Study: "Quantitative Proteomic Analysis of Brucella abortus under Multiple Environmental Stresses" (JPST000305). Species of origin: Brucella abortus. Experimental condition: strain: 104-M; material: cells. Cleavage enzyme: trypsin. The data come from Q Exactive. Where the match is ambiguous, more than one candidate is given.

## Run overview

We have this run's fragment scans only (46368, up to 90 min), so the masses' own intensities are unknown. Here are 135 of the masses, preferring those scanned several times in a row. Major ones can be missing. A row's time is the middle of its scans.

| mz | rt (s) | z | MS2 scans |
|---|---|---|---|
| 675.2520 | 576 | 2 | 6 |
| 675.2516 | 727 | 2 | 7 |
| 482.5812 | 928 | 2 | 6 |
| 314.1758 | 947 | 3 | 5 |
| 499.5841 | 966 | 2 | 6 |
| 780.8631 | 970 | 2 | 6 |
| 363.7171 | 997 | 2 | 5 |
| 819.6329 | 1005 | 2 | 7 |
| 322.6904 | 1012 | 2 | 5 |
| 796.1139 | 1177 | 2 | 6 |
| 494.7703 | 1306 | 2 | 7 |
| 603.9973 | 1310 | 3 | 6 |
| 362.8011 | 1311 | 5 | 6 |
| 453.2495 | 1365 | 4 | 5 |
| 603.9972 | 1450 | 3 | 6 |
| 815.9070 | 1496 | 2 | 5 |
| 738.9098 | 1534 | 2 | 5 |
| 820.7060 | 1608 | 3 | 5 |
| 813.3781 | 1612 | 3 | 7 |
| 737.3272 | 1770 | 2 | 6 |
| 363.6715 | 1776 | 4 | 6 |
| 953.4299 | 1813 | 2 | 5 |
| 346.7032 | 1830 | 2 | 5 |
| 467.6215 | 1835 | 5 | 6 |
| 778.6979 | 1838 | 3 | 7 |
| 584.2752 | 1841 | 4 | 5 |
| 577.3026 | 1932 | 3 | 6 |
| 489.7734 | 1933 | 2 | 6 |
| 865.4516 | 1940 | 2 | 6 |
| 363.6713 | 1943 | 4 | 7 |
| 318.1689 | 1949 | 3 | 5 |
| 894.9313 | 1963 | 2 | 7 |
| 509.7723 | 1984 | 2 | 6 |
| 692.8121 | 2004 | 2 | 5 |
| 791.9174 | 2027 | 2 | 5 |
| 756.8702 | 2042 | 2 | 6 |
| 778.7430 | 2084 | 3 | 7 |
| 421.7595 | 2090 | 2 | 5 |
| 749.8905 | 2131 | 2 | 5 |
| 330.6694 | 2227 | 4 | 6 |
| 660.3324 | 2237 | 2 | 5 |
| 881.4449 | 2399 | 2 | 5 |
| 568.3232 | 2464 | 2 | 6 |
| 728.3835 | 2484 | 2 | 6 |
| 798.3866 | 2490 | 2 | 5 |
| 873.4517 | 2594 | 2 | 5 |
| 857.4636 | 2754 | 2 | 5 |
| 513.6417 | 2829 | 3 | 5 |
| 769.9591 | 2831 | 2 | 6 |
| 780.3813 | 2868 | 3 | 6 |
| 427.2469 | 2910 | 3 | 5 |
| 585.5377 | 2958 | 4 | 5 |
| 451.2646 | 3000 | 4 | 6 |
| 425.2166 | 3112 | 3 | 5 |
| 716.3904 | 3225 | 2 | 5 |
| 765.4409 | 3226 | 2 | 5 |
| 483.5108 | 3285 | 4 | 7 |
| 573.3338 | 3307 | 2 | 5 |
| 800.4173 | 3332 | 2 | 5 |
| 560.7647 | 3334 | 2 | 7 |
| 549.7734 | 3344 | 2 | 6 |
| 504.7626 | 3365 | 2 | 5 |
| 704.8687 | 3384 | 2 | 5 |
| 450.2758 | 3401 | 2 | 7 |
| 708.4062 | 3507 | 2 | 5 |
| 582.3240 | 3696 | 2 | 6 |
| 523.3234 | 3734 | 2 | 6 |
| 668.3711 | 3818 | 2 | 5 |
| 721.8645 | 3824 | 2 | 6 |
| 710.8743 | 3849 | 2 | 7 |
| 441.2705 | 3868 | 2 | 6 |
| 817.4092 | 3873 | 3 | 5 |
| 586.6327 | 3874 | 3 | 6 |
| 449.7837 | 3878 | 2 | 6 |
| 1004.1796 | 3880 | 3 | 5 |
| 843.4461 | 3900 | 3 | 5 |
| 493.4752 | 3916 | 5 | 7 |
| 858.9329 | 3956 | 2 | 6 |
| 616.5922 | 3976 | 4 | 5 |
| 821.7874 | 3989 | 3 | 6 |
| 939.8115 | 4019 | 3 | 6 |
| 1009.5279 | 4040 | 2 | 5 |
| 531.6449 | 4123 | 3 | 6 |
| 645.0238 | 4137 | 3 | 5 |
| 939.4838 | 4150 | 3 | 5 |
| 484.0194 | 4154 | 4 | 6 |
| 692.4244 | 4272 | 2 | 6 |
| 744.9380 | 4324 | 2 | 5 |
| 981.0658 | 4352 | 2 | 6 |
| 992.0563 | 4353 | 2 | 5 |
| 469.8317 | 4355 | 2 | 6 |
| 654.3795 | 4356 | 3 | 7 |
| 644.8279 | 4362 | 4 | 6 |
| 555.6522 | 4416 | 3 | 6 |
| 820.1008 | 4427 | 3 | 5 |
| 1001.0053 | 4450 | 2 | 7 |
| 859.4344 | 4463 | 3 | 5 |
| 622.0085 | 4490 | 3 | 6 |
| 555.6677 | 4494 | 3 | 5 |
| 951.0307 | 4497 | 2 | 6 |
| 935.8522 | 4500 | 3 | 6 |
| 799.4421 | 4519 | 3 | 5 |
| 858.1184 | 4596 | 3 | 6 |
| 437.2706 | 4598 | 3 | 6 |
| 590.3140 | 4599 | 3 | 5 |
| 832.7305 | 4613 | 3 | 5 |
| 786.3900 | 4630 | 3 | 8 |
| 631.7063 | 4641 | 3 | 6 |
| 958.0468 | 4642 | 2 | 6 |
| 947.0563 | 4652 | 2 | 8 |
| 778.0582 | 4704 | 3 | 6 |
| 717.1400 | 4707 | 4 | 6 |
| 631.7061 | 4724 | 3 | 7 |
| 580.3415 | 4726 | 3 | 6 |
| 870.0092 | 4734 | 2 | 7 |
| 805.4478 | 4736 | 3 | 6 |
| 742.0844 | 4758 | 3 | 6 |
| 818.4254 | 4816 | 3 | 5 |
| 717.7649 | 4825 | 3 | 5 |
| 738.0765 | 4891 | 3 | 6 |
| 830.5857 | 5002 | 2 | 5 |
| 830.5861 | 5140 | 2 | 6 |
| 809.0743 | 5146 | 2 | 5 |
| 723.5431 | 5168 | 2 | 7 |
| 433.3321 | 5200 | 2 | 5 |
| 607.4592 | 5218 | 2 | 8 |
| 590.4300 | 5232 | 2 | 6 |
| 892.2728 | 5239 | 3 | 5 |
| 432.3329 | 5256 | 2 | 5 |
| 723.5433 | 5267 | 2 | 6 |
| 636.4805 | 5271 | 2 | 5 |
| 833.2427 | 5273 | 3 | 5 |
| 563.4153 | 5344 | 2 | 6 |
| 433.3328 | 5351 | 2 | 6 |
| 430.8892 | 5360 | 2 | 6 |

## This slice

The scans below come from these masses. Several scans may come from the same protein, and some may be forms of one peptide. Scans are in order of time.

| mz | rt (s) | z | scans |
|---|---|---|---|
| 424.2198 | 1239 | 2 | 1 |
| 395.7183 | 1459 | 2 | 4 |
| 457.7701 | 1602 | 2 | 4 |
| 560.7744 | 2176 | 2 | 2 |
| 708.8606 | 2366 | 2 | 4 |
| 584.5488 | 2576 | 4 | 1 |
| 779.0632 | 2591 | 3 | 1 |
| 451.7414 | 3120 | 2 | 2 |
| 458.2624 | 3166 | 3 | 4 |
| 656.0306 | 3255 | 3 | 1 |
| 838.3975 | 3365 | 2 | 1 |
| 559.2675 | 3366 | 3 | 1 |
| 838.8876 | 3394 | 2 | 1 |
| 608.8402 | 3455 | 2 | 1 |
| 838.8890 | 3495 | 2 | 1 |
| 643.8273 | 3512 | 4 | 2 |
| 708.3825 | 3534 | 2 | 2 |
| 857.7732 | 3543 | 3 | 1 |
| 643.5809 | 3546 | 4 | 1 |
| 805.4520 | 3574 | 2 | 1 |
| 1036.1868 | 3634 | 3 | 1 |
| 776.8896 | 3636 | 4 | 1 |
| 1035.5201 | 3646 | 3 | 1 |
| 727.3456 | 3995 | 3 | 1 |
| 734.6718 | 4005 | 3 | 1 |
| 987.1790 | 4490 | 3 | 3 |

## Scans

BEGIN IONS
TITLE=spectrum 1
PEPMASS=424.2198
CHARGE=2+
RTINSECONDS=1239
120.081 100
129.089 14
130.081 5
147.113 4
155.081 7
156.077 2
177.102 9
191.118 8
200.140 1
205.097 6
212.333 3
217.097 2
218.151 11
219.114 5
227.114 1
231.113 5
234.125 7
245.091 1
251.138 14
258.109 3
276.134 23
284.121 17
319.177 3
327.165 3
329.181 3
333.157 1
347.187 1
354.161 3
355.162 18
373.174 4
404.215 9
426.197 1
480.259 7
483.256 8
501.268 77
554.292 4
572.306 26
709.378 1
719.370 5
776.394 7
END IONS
What each peak is:
y1 +K: 147.11
y2 +A: 218.15
y4 +GE: 404.22
y5 +P: 501.27
y5^2+: 251.14
y6 +A: 572.31
y7 +F: 719.37
y8 +G: 776.39
b3 +AGF: 276.13
y2-18: 200.14
y3-18: 329.18
y5-18: 483.26
y6-18: 554.29
int(PG): 155.08
int(GF-28): 177.10
int(FA-28): 191.12
int(GF): 205.10
int(FA): 219.11
int(GEA): 258.11
int(APGE): 355.16
Imm-F: 120.08
Shortlist:
- AGFAPGEAK, probability 99%
From: NADH-quinone oxidoreductase (nuoG, Q57DU5)

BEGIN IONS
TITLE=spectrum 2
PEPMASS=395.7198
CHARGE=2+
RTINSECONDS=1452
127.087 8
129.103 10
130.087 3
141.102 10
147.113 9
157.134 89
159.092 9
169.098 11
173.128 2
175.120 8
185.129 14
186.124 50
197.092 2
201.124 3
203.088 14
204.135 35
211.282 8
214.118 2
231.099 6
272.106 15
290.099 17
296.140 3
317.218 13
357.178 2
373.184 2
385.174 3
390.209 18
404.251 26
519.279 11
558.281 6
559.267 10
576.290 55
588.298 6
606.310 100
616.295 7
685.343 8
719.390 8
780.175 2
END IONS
What each peak is:
y1 +K: 147.11
y2 +G: 204.14
y3 +L: 317.22
y4 +S: 404.25
y5 +D: 519.28
y6 +S: 606.31
y7 +L: 719.39
b2 +AL: 185.13
y1-18: 129.10
y1-17: 130.09
y2-18: 186.12
y6-18: 588.30
a2: 157.13
int(LS-28): 173.13
int(LS): 201.12
int(SDS): 290.10
Shortlist:
- ALSDSLGK, probability 99%
From: NADH-quinone oxidoreductase (nuoG, Q57DU5)

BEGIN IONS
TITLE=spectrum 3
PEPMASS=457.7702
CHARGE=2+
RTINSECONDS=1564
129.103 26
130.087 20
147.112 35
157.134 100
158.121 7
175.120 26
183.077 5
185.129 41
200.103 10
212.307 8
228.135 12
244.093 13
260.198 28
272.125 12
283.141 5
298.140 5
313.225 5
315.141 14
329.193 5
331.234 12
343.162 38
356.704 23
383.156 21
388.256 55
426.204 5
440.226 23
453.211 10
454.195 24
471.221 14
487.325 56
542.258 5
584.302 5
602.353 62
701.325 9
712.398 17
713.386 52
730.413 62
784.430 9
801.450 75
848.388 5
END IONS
What each peak is:
y1 +K: 147.11
y2 +I: 260.20
y3 +A: 331.23
y4 +G: 388.26
y5 +V: 487.33
y6 +D: 602.35
y7 +Q: 730.41
y8 +A: 801.45
b2 +LA: 185.13
b6: 584.30
y1-18: 129.10
y1-17: 130.09
y3-18: 313.23
y7-18: 712.40
y7-17: 713.39
y7-18^2+: 356.70
y8-17: 784.43
a2: 157.13
int(AQ): 200.10
int(VGA): 228.14
int(QD): 244.09
int(DVG): 272.13
int(QDV): 343.16
Shortlist:
- LAQDVGAIK, probability 99%
From: NADH-quinone oxidoreductase (nuoG, Q57DU5)

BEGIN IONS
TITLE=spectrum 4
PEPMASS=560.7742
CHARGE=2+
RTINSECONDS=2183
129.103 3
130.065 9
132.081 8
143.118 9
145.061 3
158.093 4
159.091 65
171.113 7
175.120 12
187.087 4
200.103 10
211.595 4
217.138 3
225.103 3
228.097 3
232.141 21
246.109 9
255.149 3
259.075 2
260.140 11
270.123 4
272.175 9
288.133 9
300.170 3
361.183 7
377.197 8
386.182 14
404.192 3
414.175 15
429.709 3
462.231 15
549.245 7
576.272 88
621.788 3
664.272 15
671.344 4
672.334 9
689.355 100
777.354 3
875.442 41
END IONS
What each peak is:
y1 +R: 175.12
y2 +G: 232.14
y3 +E: 361.18
y4 +T: 462.23
y5 +N: 576.27
y6 +L: 689.36
y7 +W: 875.44
b2 +SG: 145.06
b3 +T: 246.11
y1-17: 158.09
y6-18: 671.34
y6-17: 672.33
y7-17^2+: 429.71
b3-18: 228.10
b4-18: 414.18
int(TW-28): 260.14
int(TW-18): 270.12
int(WL-28): 272.18
int(TW): 288.13
int(WL): 300.17
Imm-W: 159.09
Shortlist:
- SGTWLNTEGR, probability 99%
From: NADH-quinone oxidoreductase (nuoG, Q57DU5)

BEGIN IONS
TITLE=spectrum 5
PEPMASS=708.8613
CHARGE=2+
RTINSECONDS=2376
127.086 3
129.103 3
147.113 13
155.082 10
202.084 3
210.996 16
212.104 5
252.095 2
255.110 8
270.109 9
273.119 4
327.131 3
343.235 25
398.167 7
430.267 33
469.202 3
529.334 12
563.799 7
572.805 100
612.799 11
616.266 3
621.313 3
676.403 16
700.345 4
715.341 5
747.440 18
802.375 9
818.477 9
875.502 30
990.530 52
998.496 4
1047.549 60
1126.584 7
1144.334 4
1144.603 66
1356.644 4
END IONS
What each peak is:
y1 +K: 147.11
y3 +PV: 343.24
y4 +S: 430.27
y5 +V: 529.33
y6 +F: 676.40
y7 +A: 747.44
y8 +A: 818.48
y9 +G: 875.50
y10 +N[+0.9840]: 990.53
y11 +G: 1047.55
y12 +P: 1144.60
y12^2+: 572.81
b3 +ASN: 273.12
y1-18: 129.10
y12-18: 1126.58
y12-18^2+: 563.80
y13-17^2+: 621.31
b3-18: 255.11
p-17^2+: 700.35
int(PG-28): 127.09
int(PG): 155.08
int(SN): 202.08
int(NP): 212.10
int(PGN[+0.9840]): 270.11
int(PGN[+0.9840]G): 327.13
int(PGN[+0.9840]GA): 398.17
int(PGN[+0.9840]GAA): 469.20
Shortlist:
- ASNPGN[+0.9840]GAAFVSPVK, probability 99%
From: NADH-quinone oxidoreductase (nuoG, Q57DU5)

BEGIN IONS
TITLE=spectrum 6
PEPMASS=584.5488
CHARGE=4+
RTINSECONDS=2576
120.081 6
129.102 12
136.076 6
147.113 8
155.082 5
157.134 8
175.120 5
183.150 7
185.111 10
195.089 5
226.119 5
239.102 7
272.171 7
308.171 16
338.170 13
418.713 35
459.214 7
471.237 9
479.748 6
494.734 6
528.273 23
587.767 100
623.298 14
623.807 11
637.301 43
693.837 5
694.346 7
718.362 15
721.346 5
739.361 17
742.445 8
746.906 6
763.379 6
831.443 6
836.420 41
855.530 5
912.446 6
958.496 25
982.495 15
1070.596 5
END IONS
What each peak is:
y1 +K: 147.11
y7: 739.36
y8 +P: 836.42
y8^2+: 418.71
b10^2+: 459.21
b11^2+ +A: 494.73
b13^2+ +AD: 587.77
b14^2+ +V: 637.30
b15^2+ +I: 693.84
y1-18: 129.10
y7-18: 721.35
int(PG): 155.08
int(HG): 195.09
int(PGA): 226.12
Imm-Y: 136.08
Shortlist:
- IGTHGDAGAHAADVILPGAAYTEK, probability 90%
From: NADH-quinone oxidoreductase (nuoG, Q57DU5)

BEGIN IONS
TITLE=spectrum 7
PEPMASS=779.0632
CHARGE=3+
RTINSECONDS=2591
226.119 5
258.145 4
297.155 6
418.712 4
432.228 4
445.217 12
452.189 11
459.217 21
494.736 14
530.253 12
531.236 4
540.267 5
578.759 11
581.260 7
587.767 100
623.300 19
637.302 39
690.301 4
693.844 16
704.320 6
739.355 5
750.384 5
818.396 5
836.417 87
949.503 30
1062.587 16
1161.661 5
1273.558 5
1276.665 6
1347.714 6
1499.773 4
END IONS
The same neutral mass as scan 6, in a different charge state and at about the same time. Recurring here: that scan's b10^2+, b11^2+, b13^2+, b14^2+, b15^2+, y7, y8 and y8^2+.
What each peak is:
y4: 540.27
y7 +GAA: 739.36
y8 +P: 836.42
y8^2+: 418.71
y9 +L: 949.50
y10 +I: 1062.59
y11 +V: 1161.66
y13 +AD: 1347.71
b10^2+: 459.22
b11^2+ +A: 494.74
b12^2+ +A: 530.25
b13^2+ +D: 587.77
b14^2+ +V: 637.30
b15^2+ +I: 693.84
b16 +L: 1499.77
b16^2+: 750.38
y2-18: 258.15
y5-18^2+: 297.16
b13-18^2+: 578.76
int(PGA): 226.12
Shortlist:
- IGTHGDAGAHAADVILPGAAYTEK, probability 90%
From: NADH-quinone oxidoreductase (nuoG, Q57DU5)

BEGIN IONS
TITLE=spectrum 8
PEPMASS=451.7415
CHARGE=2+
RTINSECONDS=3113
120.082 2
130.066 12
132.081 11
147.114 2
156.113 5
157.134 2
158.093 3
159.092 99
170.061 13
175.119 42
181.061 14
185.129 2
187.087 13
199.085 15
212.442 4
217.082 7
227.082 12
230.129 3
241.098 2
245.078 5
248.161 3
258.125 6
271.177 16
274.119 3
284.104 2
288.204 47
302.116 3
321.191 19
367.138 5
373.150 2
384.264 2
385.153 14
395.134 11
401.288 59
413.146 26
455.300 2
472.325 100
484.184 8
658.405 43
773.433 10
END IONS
What each peak is:
y1 +R: 175.12
y2 +L: 288.20
y3 +I: 401.29
y4 +A: 472.33
y5 +W: 658.41
y6 +D: 773.43
b2 +ED: 245.08
y1-17: 158.09
y2-17: 271.18
y3-17: 384.26
y4-17: 455.30
y5-17^2+: 321.19
b3-18: 413.15
b4-18: 484.18
a2: 217.08
int(AI-28): 157.13
int(AI): 185.13
int(WA-28): 230.13
int(WA): 258.13
int(DW-28): 274.12
int(DW): 302.12
int(DWA): 373.15
Imm-W: 159.09
Shortlist:
- EDWAILR, probability 99%
From: NADH-quinone oxidoreductase (nuoG, Q57DU5)

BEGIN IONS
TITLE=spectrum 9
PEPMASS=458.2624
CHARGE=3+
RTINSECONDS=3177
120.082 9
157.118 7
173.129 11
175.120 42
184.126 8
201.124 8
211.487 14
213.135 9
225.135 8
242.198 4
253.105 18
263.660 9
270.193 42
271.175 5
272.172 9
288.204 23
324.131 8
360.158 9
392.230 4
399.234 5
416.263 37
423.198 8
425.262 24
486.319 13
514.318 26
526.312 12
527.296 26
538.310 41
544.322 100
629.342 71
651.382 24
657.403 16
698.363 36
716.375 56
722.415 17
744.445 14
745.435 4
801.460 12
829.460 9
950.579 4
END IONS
What each peak is:
y1 +R: 175.12
y2 +L: 288.20
y3 +Q: 416.26
y4 +Q: 544.32
y5 +L: 657.40
y6 +S: 744.45
b2 +RL: 270.19
b3^2+ +P: 184.13
b4 +F: 514.32
b5 +D: 629.34
b6 +S: 716.38
b7 +L: 829.46
y2-17: 271.18
y3-17: 399.23
y4-18: 526.31
y4-17: 527.30
b6-18: 698.36
a2: 242.20
a4: 486.32
a7: 801.46
int(SL-28): 173.13
int(SL): 201.12
int(PFD): 360.16
Imm-F: 120.08
Shortlist:
- RLPFDSLQQLR, probability 99%
From: NADH-quinone oxidoreductase (nuoG, Q57DU5)
Likely co-fragmented peptide: DHAVDIALLHLR, charge 3, m/z 458.26; its peaks: b3 324.13, b4 423.20, y3 425.26, y8 950.58

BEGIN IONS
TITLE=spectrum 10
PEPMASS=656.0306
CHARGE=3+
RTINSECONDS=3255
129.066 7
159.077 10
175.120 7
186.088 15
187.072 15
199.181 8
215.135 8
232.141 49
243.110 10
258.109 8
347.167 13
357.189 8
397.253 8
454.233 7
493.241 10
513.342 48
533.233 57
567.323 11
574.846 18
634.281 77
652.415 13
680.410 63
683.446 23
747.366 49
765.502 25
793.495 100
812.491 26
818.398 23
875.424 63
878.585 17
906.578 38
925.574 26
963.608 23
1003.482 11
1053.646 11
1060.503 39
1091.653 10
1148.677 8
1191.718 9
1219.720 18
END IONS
What each peak is:
y1 +R: 175.12
y2 +G: 232.14
y3 +D: 347.17
y5 +GE: 533.23
y6 +T: 634.28
y7 +L: 747.37
y8 +A: 818.40
y9 +G: 875.42
y10 +Q: 1003.48
y11 +G: 1060.50
b3 +AER: 357.19
b5 +PL: 567.32
b6 +I: 680.41
b7 +I: 793.50
b7^2+: 397.25
b8 +I: 906.58
b9 +G: 963.61
b10 +Q: 1091.65
b11 +G: 1148.68
b11^2+: 574.85
b12 +A: 1219.72
y10-18^2+: 493.24
a6: 652.42
a7: 765.50
a8: 878.59
a12: 1191.72
int(GA): 129.07
int(TG): 159.08
int(GQ): 186.09
int(GQG): 243.11
Shortlist:
- AERPLIIIGQGALTGEDGR, probability 99%
From: NADH-quinone oxidoreductase (nuoG, Q57DU5)
Likely co-fragmented peptide: GEAGALEGIPLGVK, charge 2, m/z 655.87; its peaks: b2 187.07, b3 258.11, y5 513.34, y7 683.45, y8 812.49, y9 925.57

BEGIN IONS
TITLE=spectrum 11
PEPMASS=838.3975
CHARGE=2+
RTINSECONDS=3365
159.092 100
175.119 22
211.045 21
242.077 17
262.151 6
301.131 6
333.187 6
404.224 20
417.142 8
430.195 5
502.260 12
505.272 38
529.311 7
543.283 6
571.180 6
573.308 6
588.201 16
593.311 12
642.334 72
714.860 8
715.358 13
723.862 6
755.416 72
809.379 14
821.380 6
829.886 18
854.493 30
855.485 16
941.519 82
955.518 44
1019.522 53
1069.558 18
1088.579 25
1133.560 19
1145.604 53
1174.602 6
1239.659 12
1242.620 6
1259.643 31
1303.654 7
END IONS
What each peak is:
y1 +R: 175.12
y2 +S: 262.15
y3 +A: 333.19
y4 +A: 404.22
y5 +T: 505.27
y6 +H: 642.33
y7 +L: 755.42
y8 +V: 854.49
y9 +S: 941.52
y10 +F: 1088.58
y11 +G: 1145.60
y11^2+: 573.31
y12 +N: 1259.64
b3 +DDW: 417.14
b5 +NG: 588.20
y12-17: 1242.62
y13-17^2+: 714.86
b5-17: 571.18
p-17^2+: 829.89
int(WN): 301.13
Imm-W: 159.09
Shortlist:
- DDWNGFSVLHTAASR, probability 99%
From: NADH-quinone oxidoreductase (nuoG, Q57DU5)

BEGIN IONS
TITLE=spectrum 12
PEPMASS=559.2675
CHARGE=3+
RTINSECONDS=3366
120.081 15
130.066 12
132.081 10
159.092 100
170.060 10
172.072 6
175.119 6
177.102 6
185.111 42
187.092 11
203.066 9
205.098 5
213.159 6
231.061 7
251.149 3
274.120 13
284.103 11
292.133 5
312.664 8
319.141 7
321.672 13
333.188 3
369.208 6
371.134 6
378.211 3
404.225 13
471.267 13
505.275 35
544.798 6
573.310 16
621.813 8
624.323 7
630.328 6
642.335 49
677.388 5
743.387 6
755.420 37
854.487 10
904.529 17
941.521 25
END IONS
Same neutral mass as scan 11, in a different charge state and at about the same time. Recurring here: scan 11's y3, y4, y5, y6, y7, y8, y9 and y11^2+.
What each peak is:
y1 +R: 175.12
y3 +AS: 333.19
y4 +A: 404.23
y5 +T: 505.28
y6 +H: 642.34
y6^2+: 321.67
y7 +L: 755.42
y7^2+: 378.21
y8 +V: 854.49
y9 +S: 941.52
y9^2+: 471.27
y10^2+ +F: 544.80
y11^2+ +G: 573.31
y12^2+ +N: 630.33
b2 +DD: 231.06
y6-18: 624.32
y6-18^2+: 312.66
y7-18^2+: 369.21
y12-17^2+: 621.81
a2: 203.07
int(NG): 172.07
int(GF-28): 177.10
int(GF): 205.10
int(VL): 213.16
int(LH): 251.15
int(NGF): 319.14
Imm-F: 120.08
Imm-W: 159.09
Shortlist:
- DDWNGFSVLHTAASR, probability 99%
From: NADH-quinone oxidoreductase (nuoG, Q57DU5)

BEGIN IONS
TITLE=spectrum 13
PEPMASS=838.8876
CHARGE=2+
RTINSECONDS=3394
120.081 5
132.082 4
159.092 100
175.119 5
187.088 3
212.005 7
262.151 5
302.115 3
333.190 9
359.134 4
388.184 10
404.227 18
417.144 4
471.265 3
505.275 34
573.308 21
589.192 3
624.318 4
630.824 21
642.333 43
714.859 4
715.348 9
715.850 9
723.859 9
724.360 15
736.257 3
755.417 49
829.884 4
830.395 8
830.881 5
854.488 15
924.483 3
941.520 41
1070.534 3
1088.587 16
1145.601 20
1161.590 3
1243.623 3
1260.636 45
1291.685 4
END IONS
Against scan 12, this peptide measures about 0.98 Da heavier. Shared peaks include scan 12's y4, y5, y6, y7, y8, y9, y9^2+ and y11^2+. Shifted by that mass, divided by the ion's charge: that scan's y12^2+ to 630.82.
What each peak is:
y1 +R: 175.12
y2 +S: 262.15
y3 +A: 333.19
y4 +A: 404.23
y5 +T: 505.28
y6 +H: 642.33
y7 +L: 755.42
y8 +V: 854.49
y9 +S: 941.52
y9^2+: 471.27
y10 +F: 1088.59
y11 +G: 1145.60
y11^2+: 573.31
y12 +N[+0.9840]: 1260.64
y12^2+: 630.82
y13^2+ +W: 723.86
b3 +DDW: 417.14
b5 +N[+0.9840]G: 589.19
b6 +F: 736.26
y6-18: 624.32
y9-17: 924.48
y12-17: 1243.62
y13-18^2+: 714.86
y13-17^2+: 715.35
p-18^2+: 829.88
int(DW): 302.12
int(WN[+0.9840]G): 359.13
Imm-F: 120.08
Imm-W: 159.09
y13-17^2+ iso1: 715.85
y13^2+ iso1: 724.36
Shortlist:
- DDWN[+0.9840]GFSVLHTAASR, probability 99%
From: NADH-quinone oxidoreductase (nuoG, Q57DU5)

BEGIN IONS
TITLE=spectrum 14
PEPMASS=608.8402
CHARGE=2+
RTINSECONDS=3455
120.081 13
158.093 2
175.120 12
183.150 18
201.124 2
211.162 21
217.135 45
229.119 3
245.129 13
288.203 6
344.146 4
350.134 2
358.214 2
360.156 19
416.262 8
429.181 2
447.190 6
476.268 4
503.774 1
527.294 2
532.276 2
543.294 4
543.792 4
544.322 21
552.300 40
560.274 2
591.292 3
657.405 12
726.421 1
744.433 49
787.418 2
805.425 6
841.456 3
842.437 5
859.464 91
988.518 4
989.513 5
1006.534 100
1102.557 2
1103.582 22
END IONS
Against scan 9, this peptide measures about 156.10 Da lighter. The peaks in common include scan 9's y1, y2, y3, y4, y5 and y6. Moved by the same mass: scan 9's b4 to 358.21 (b3 here), b6 to 560.27 (b5 here).
What each peak is:
y1 +R: 175.12
y2 +L: 288.20
y3 +Q: 416.26
y4 +Q: 544.32
y5 +L: 657.41
y6 +S: 744.43
y7 +D: 859.46
y8 +F: 1006.53
y8^2+: 503.77
y9 +P: 1103.58
y9^2+: 552.30
b3 +LPF: 358.21
b5 +DS: 560.27
y1-17: 158.09
y4-17: 527.29
y6-18: 726.42
y7-18: 841.46
y7-17: 842.44
y8-18: 988.52
y8-17: 989.51
y9-18^2+: 543.29
y9-17^2+: 543.79
a2: 183.15
a5: 532.28
int(SL): 201.12
int(PF-28): 217.14
int(PF): 245.13
int(FDS): 350.13
int(PFD): 360.16
int(PFDS): 447.19
Imm-F: 120.08
Shortlist:
- LPFDSLQQLR, probability 99%
From: NADH-quinone oxidoreductase (nuoG, Q57DU5)

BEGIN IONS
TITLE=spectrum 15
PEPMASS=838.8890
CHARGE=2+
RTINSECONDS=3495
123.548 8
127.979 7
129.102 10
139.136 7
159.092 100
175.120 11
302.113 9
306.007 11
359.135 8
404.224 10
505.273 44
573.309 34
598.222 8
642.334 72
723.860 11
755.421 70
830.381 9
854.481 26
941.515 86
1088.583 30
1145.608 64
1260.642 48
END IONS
Same precursor as scan 13, but 2 min later. Shared peaks include scan 13's y7, y8, y9, y10, y11, y11^2+, y12 and y13^2+.
What each peak is:
y1 +R: 175.12
y4 +AAS: 404.22
y5 +T: 505.27
y6 +H: 642.33
y7 +L: 755.42
y8 +V: 854.48
y9 +S: 941.52
y10 +F: 1088.58
y11 +G: 1145.61
y11^2+: 573.31
y12 +N[+0.9840]: 1260.64
y13^2+ +W: 723.86
p-17^2+: 830.38
int(DW): 302.11
int(WN[+0.9840]G): 359.14
Imm-W: 159.09
Shortlist:
- DDWN[+0.9840]GFSVLHTAASR, probability 90%
From: NADH-quinone oxidoreductase (nuoG, Q57DU5)

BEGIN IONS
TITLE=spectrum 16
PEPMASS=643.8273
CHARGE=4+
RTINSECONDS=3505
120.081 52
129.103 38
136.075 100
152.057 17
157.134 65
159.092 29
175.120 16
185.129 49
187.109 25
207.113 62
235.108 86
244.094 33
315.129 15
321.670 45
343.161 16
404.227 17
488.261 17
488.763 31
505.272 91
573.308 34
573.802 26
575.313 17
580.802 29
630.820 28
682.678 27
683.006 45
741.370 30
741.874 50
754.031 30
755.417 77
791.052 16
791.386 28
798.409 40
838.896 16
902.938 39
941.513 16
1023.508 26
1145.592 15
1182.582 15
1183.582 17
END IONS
Against scan 15, this peptide measures about 895.52 Da heavier. Shared peaks include scan 15's y1, y4, y5, y7, y9 and y11^2+.
What each peak is:
y1 +R: 175.12
y4 +AAS: 404.23
y5 +T: 505.27
y6^2+ +H: 321.67
y7 +L: 755.42
y9 +SV: 941.51
y11^2+ +GF: 573.31
y12^2+ +N[+0.9840]: 630.82
y15^2+ +DDW: 838.90
y16^2+ +K: 902.94
y19^2+ +GAI: 1023.51
y19^3+: 682.68
y21^3+ +DV: 754.03
b2 +LA: 185.13
a2: 157.13
int(SV): 187.11
int(FS-28): 207.11
int(FS): 235.11
int(QD): 244.09
int(AQD): 315.13
int(QDV): 343.16
Imm-F: 120.08
Imm-W: 159.09
Shortlist:
- LAQDVGAIKDDWN[+0.9840]GFSVLHTAASR, probability 98%
From: NADH-quinone oxidoreductase (nuoG, Q57DU5)

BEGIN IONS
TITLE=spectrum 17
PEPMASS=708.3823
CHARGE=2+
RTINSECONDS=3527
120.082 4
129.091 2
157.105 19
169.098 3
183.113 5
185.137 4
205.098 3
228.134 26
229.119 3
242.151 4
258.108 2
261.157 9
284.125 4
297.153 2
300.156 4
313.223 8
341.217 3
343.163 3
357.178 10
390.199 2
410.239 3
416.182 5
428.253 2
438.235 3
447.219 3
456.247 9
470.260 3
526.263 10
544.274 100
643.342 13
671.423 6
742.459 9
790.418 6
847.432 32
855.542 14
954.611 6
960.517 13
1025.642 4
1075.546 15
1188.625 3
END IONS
What each peak is:
y3 +GGK: 261.16
y4 +E: 390.20
y5 +G: 447.22
y6 +P: 544.27
y7 +V: 643.34
y8 +F: 790.42
y9 +G: 847.43
y10 +L: 960.52
y11 +D: 1075.55
y12 +L: 1188.63
b3 +VGA: 228.13
b4 +L: 341.22
b5 +D: 456.25
y6-18: 526.26
b5-18: 438.24
a4: 313.22
a5: 428.25
int(LD): 229.12
int(GAL): 242.15
int(PGE): 284.13
int(ALD): 300.16
int(GALD): 357.18
Imm-F: 120.08
Shortlist:
- VGALDLGFVPGEGGK, probability 99%
From: NADH-quinone oxidoreductase (nuoG, Q57DU5)
Likely co-fragmented peptide: FGGEAVLAGNIIVR, charge 2, m/z 708.41; its peaks: b2 205.10, y6 671.42, y7 742.46, y8 855.54, y9 954.61, y10 1025.64

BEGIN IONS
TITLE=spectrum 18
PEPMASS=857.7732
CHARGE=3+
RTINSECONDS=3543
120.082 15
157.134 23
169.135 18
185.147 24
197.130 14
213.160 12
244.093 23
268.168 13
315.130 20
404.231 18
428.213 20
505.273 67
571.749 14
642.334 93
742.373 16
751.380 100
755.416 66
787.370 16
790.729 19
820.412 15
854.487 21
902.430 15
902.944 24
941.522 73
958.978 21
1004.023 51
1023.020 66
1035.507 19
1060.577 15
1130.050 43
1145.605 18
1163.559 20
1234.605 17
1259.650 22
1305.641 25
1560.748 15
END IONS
Compared with scan 16, this peptide measures about 0.98 Da lighter. Recurring here: scan 16's y4, y5, y7 and y9. Moved by the same mass, divided by the ion's charge: scan 16's y16^2+ to 902.43, y19^2+ to 1023.02.
What each peak is:
y4: 404.23
y5 +T: 505.27
y6 +H: 642.33
y7 +L: 755.42
y8 +V: 854.49
y9 +S: 941.52
y11 +GF: 1145.61
y12 +N: 1259.65
y14 +DW: 1560.75
y16^2+ +KD: 902.43
y17^2+ +I: 958.98
y19^2+ +GA: 1023.02
y21^2+ +DV: 1130.05
b4: 428.21
b14^2+: 742.37
a2: 157.13
int(VL): 213.16
int(QD): 244.09
int(AQD): 315.13
Imm-F: 120.08
Shortlist:
- LAQDVGAIKDDWNGFSVLHTAASR, probability 99%
From: NADH-quinone oxidoreductase (nuoG, Q57DU5)

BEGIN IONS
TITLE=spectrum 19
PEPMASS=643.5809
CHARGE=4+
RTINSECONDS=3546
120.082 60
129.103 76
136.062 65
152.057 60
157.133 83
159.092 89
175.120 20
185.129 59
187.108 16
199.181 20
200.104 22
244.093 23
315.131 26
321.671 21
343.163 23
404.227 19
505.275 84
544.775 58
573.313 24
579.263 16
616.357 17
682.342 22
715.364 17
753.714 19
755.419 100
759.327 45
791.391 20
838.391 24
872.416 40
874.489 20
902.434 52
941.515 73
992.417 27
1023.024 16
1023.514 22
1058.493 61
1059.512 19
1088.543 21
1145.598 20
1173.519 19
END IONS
The same neutral mass as scan 18, at another charge and at about the same time. Recurring here: that scan's y4, y5, y7, y9, y11, y16^2+ and y19^2+.
What each peak is:
y1 +R: 175.12
y4 +AAS: 404.23
y5 +T: 505.28
y6^2+ +H: 321.67
y7 +L: 755.42
y9 +SV: 941.52
y11 +GF: 1145.60
y11^2+: 573.31
y15^2+: 838.39
y16^2+ +K: 902.43
y19^2+ +GAI: 1023.02
y19^3+: 682.34
y20^3+ +V: 715.36
y21^3+ +D: 753.71
b2 +LA: 185.13
a2: 157.13
int(SV): 187.11
int(AQ): 200.10
int(QD): 244.09
int(AQD): 315.13
int(QDV): 343.16
Imm-F: 120.08
Imm-W: 159.09
Shortlist:
- LAQDVGAIKDDWNGFSVLHTAASR, probability 99%
From: NADH-quinone oxidoreductase (nuoG, Q57DU5)

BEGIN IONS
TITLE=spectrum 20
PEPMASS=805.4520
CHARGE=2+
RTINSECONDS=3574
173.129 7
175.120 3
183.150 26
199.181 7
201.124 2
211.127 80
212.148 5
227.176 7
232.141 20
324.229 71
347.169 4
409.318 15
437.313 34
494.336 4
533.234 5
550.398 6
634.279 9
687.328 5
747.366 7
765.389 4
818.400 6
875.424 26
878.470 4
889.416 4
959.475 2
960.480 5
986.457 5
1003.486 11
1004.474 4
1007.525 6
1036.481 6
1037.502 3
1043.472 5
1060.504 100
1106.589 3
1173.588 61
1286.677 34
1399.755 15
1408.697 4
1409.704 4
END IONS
Compared with scan 10, this peptide measures about 356.18 Da lighter. Recurring here: scan 10's y3, y5, y6, y7, y8, y9, y10 and y11. Moved by the same mass: scan 10's b6 to 324.23 (b3 here), b7 to 437.31 (b4 here), b8 to 550.40 (b5 here).
What each peak is:
y1 +R: 175.12
y2 +G: 232.14
y3 +D: 347.17
y5 +GE: 533.23
y6 +T: 634.28
y7 +L: 747.37
y8 +A: 818.40
y9 +G: 875.42
y10 +Q: 1003.49
y11 +G: 1060.50
y12 +I: 1173.59
y13 +I: 1286.68
y14 +I: 1399.76
b3 +PLI: 324.23
b4 +I: 437.31
b5 +I: 550.40
y10-17: 986.46
y11-17: 1043.47
a2: 183.15
a4: 409.32
int(LI-28): 199.18
int(LI): 227.18
Shortlist:
- PLIIIGQGALTGEDGR, probability 99%
From: NADH-quinone oxidoreductase (nuoG, Q57DU5)

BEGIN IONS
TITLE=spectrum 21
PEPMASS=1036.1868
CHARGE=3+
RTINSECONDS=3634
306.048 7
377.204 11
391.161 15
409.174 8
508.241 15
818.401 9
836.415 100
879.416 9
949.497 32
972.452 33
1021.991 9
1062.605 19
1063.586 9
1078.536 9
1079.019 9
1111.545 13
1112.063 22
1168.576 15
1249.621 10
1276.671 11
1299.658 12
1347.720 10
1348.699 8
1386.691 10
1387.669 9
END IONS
What each peak is:
y3 +TEK: 377.20
y8: 836.42
y9 +L: 949.50
y12 +DVI: 1276.67
y13 +A: 1347.72
y23^2+: 1111.55
y25^2+ +YI: 1249.62
y27^2+ +VV: 1348.70
b4: 409.17
b5 +V: 508.24
b18^2+: 879.42
b20^2+ +AD: 972.45
b21^2+ +V: 1021.99
b22^2+ +I: 1078.54
y8-18: 818.40
b4-18: 391.16
Shortlist:
- SSSFVVYIGTHGDAGAHAADVILPGAAYTEK isolated at M+2, probability 90%
From: NADH-quinone oxidoreductase (nuoG, Q57DU5)

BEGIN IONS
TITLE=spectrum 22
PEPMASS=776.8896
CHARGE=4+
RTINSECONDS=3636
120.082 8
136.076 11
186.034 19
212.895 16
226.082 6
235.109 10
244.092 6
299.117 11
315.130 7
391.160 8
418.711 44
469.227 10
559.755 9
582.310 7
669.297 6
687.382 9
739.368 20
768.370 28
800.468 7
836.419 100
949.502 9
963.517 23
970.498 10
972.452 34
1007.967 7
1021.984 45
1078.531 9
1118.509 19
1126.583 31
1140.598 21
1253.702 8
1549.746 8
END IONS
Compared with scan 7, the neutral mass is about 769.36 Da heavier. Recurring here: that scan's y7, y8, y8^2+ and y9. Moved by the same mass, divided by the ion's charge: that scan's b13^2+ to 972.45 (b20^2+ here), b14^2+ to 1021.98 (b21^2+ here), b15^2+ to 1078.53 (b22^2+ here).
What each peak is:
y7: 739.37
y8 +P: 836.42
y8^2+: 418.71
y9 +L: 949.50
b16: 1549.75
b20^2+: 972.45
b21^2+ +V: 1021.98
b22^2+ +I: 1078.53
b3-18: 244.09
b4-18: 391.16
int(SF): 235.11
int(DAGA): 315.13
Imm-F: 120.08
Imm-Y: 136.08
Shortlist:
- SSSFVVYIGTHGDAGAHAADVILPGAAYTEK, probability 60%
From: NADH-quinone oxidoreductase (nuoG, Q57DU5), if the peptide is right

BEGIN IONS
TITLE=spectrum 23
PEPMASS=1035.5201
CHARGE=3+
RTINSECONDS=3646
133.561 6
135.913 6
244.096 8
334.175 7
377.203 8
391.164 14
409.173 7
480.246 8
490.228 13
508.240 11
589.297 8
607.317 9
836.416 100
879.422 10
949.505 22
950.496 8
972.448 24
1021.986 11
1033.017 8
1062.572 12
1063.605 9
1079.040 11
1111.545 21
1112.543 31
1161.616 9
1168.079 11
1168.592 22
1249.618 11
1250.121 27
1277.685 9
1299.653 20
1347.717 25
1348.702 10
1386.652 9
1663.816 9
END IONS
Against scan 7, this peptide measures about 769.37 Da heavier. Recurring here: scan 7's y8, y9, y10 and y13. Shifted by that mass, divided by the ion's charge: that scan's b11^2+ to 879.42 (b18^2+ here), b13^2+ to 972.45 (b20^2+ here), b14^2+ to 1021.99 (b21^2+ here).
What each peak is:
y3 +TEK: 377.20
y8: 836.42
y9 +L: 949.51
y10 +I: 1062.57
y13 +ADV: 1347.72
y23^2+: 1111.55
y24^2+ +I: 1168.08
y25^2+ +Y: 1249.62
y27^2+ +VV: 1348.70
b4: 409.17
b5 +V: 508.24
b6 +V: 607.32
b18^2+: 879.42
b20^2+ +AD: 972.45
b21^2+ +V: 1021.99
b3-18: 244.10
b4-18: 391.16
b5-18: 490.23
b6-18: 589.30
a5: 480.25
int(SFV): 334.18
y25^2+ iso1: 1250.12
Shortlist:
- SSSFVVYIGTHGDAGAHAADVILPGAAYTEK, probability 90%
From: NADH-quinone oxidoreductase (nuoG, Q57DU5)

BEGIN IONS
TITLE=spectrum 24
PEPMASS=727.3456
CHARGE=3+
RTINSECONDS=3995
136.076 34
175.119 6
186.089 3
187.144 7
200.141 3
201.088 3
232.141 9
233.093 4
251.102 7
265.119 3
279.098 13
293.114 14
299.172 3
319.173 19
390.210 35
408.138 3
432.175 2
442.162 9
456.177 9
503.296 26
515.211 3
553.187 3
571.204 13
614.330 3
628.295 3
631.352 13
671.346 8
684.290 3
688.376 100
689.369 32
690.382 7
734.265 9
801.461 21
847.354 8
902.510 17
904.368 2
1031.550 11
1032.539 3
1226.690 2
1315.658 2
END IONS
What each peak is:
y1 +R: 175.12
y2 +G: 232.14
y3 +S: 319.17
y4 +A: 390.21
y5 +L: 503.30
y6 +Q: 631.35
y7 +G: 688.38
y8 +L: 801.46
y9 +T: 902.51
y10 +E: 1031.55
b2 +YD: 279.10
b3 +Y: 442.16
b4 +E: 571.20
b5 +Y: 734.27
b6 +L: 847.35
b7 +G: 904.37
y6-17: 614.33
y7-17: 671.35
y14-18: 1315.66
a2: 251.10
int(GQ): 186.09
int(AE): 201.09
int(YE-28): 265.12
int(YE): 293.11
int(LGQ): 299.17
int(DYE): 408.14
int(YEY): 456.18
Imm-Y: 136.08
Shortlist:
- YDYEYLGSSAETLGQLASGR, probability 99%
From: NADH-quinone oxidoreductase (nuoG, Q57DU5)

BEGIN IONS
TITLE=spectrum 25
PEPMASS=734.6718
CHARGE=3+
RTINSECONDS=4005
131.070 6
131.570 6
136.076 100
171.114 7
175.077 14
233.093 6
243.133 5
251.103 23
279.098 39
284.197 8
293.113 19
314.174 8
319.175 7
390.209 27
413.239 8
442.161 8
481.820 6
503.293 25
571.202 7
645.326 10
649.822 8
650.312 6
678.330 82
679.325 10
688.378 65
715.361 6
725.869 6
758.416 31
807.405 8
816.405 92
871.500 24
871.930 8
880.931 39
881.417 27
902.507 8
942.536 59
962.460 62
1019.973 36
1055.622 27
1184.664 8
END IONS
Relative to scan 24, this peptide measures about 21.98 Da heavier. Shared peaks include that scan's b2, b3, b4, y3, y4, y5, y7 and y9.
What each peak is:
y3 +SGR: 319.18
y4 +A: 390.21
y5 +L: 503.29
y7 +GQ: 688.38
y9 +TL: 902.51
y13^2+: 649.82
y14^2+ +G: 678.33
y16^2+ +YL: 816.41
y17^2+ +E: 880.93
y18^2+ +Y: 962.46
y19^2+ +D: 1019.97
b2 +YD: 279.10
b3 +Y: 442.16
b4 +E: 571.20
y15-18^2+: 725.87
y16-18^2+: 807.41
y17-18^2+: 871.93
a2: 251.10
int(LG): 171.11
int(YE): 293.11
Imm-Y: 136.08
Shortlist:
- YDYEYLGSSAETLGQLASGR with a sodium ion in place of a proton (+21.982 Da); the site is not settled, probability 90%
From: NADH-quinone oxidoreductase (nuoG, Q57DU5)

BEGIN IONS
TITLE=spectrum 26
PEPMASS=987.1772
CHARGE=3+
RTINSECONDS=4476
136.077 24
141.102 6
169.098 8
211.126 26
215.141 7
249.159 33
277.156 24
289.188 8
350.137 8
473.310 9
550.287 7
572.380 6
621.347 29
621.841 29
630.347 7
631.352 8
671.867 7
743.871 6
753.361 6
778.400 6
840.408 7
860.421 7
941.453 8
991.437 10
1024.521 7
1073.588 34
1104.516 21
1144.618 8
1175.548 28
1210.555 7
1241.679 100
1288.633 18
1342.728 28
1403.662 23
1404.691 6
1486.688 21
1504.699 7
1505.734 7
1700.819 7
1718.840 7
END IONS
What each peak is:
y3 +AAK: 289.19
y5 +AL: 473.31
y6 +V: 572.38
y11: 1073.59
y12 +A: 1144.62
y13 +P: 1241.68
y13^2+: 621.35
y14 +T: 1342.73
y14^2+: 671.87
b2 +LY: 277.16
b8: 991.44
b9 +L: 1104.52
b10 +A: 1175.55
b11 +I: 1288.63
b12 +D: 1403.66
b13 +T: 1504.70
b15 +IT: 1718.84
b13-18: 1486.69
b15-18: 1700.82
a2: 249.16
int(PA-28): 141.10
int(PA): 169.10
int(TI): 215.14
int(YAD): 350.14
Imm-Y: 136.08
Shortlist:
- LYADYPHMLAIDTITPASADDLVALAAK, probability 99%
From: NADH-quinone oxidoreductase (nuoG, Q57DU5)

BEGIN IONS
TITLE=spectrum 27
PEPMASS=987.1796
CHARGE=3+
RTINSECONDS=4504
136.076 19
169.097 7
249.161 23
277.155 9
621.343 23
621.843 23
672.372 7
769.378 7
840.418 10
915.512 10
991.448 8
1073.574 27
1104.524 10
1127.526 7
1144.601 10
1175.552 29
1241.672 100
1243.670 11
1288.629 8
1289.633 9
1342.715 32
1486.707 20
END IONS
The same precursor as scan 26 and at about the same time. Shared peaks include scan 26's b9, b10, b11, y11, y12, y13, y13^2+ and y14.
What each peak is:
y9: 915.51
y11 +SA: 1073.57
y12 +A: 1144.60
y13 +P: 1241.67
y13^2+: 621.34
y14 +T: 1342.72
b2 +LY: 277.16
b8: 991.45
b9 +L: 1104.52
b10 +A: 1175.55
b11 +I: 1288.63
b13-18: 1486.71
a2: 249.16
int(PA): 169.10
Imm-Y: 136.08
y13^2+ iso1: 621.84
b11 iso1: 1289.63
Shortlist:
- LYADYPHMLAIDTITPASADDLVALAAK, probability 90%
From: NADH-quinone oxidoreductase (nuoG, Q57DU5)

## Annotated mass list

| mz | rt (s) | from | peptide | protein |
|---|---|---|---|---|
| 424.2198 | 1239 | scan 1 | AGFAPGEAK | nuoG |
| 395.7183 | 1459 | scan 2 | ALSDSLGK | nuoG |
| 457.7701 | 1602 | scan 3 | LAQDVGAIK | nuoG |
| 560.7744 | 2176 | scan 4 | SGTWLNTEGR | nuoG |
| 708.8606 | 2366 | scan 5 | ASNPGN[+0.9840]GAAFVSPVK | nuoG |
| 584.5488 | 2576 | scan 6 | IGTHGDAGAHAADVILPGAAYTEK | nuoG |
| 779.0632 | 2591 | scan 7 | IGTHGDAGAHAADVILPGAAYTEK | nuoG |
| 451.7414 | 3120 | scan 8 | EDWAILR | nuoG |
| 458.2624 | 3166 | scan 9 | RLPFDSLQQLR | nuoG |
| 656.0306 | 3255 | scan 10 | AERPLIIIGQGALTGEDGR | nuoG |
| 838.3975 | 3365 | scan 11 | DDWNGFSVLHTAASR | nuoG |
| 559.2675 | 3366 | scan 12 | DDWNGFSVLHTAASR | nuoG |
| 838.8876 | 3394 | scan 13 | DDWN[+0.9840]GFSVLHTAASR | nuoG |
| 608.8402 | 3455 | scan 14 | LPFDSLQQLR | nuoG |
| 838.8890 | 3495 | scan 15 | DDWN[+0.9840]GFSVLHTAASR | nuoG |
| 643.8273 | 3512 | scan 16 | LAQDVGAIKDDWN[+0.9840]GFSVLHTAASR | nuoG |
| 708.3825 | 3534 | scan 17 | VGALDLGFVPGEGGK | nuoG |
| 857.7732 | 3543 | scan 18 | LAQDVGAIKDDWNGFSVLHTAASR | nuoG |
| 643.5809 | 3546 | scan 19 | LAQDVGAIKDDWNGFSVLHTAASR | nuoG |
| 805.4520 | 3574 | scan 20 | PLIIIGQGALTGEDGR | nuoG |
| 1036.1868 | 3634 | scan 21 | SSSFVVYIGTHGDAGAHAADVILPGAAYTEK isolated at M+2 | nuoG |
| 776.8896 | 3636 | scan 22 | SSSFVVYIGTHGDAGAHAADVILPGAAYTEK (uncertain) | nuoG, if the peptide is right |
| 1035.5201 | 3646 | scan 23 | SSSFVVYIGTHGDAGAHAADVILPGAAYTEK | nuoG |
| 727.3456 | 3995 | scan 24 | YDYEYLGSSAETLGQLASGR | nuoG |
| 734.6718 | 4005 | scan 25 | YDYEYLGSSAETLGQLASGR with a sodium ion in place of a proton (+21.982 Da); the site is not settled | nuoG |
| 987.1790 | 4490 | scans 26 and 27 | LYADYPHMLAIDTITPASADDLVALAAK | nuoG |

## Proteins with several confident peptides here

- Scans 1, 2, 3, 4, 5, 6, 7, 8, 9, 10, 11, 12, 13, 14, 15, 16, 17, 18, 19, 20, 21, 23, 24, 25, 26 and 27: 17 peptides of NADH-quinone oxidoreductase (nuoG, Q57DU5). These scans cover residues 417-436, 446-464, 473-511, 537-577, 584-618 and 621-663 of its 694 residues. Scan 22 may belong here too.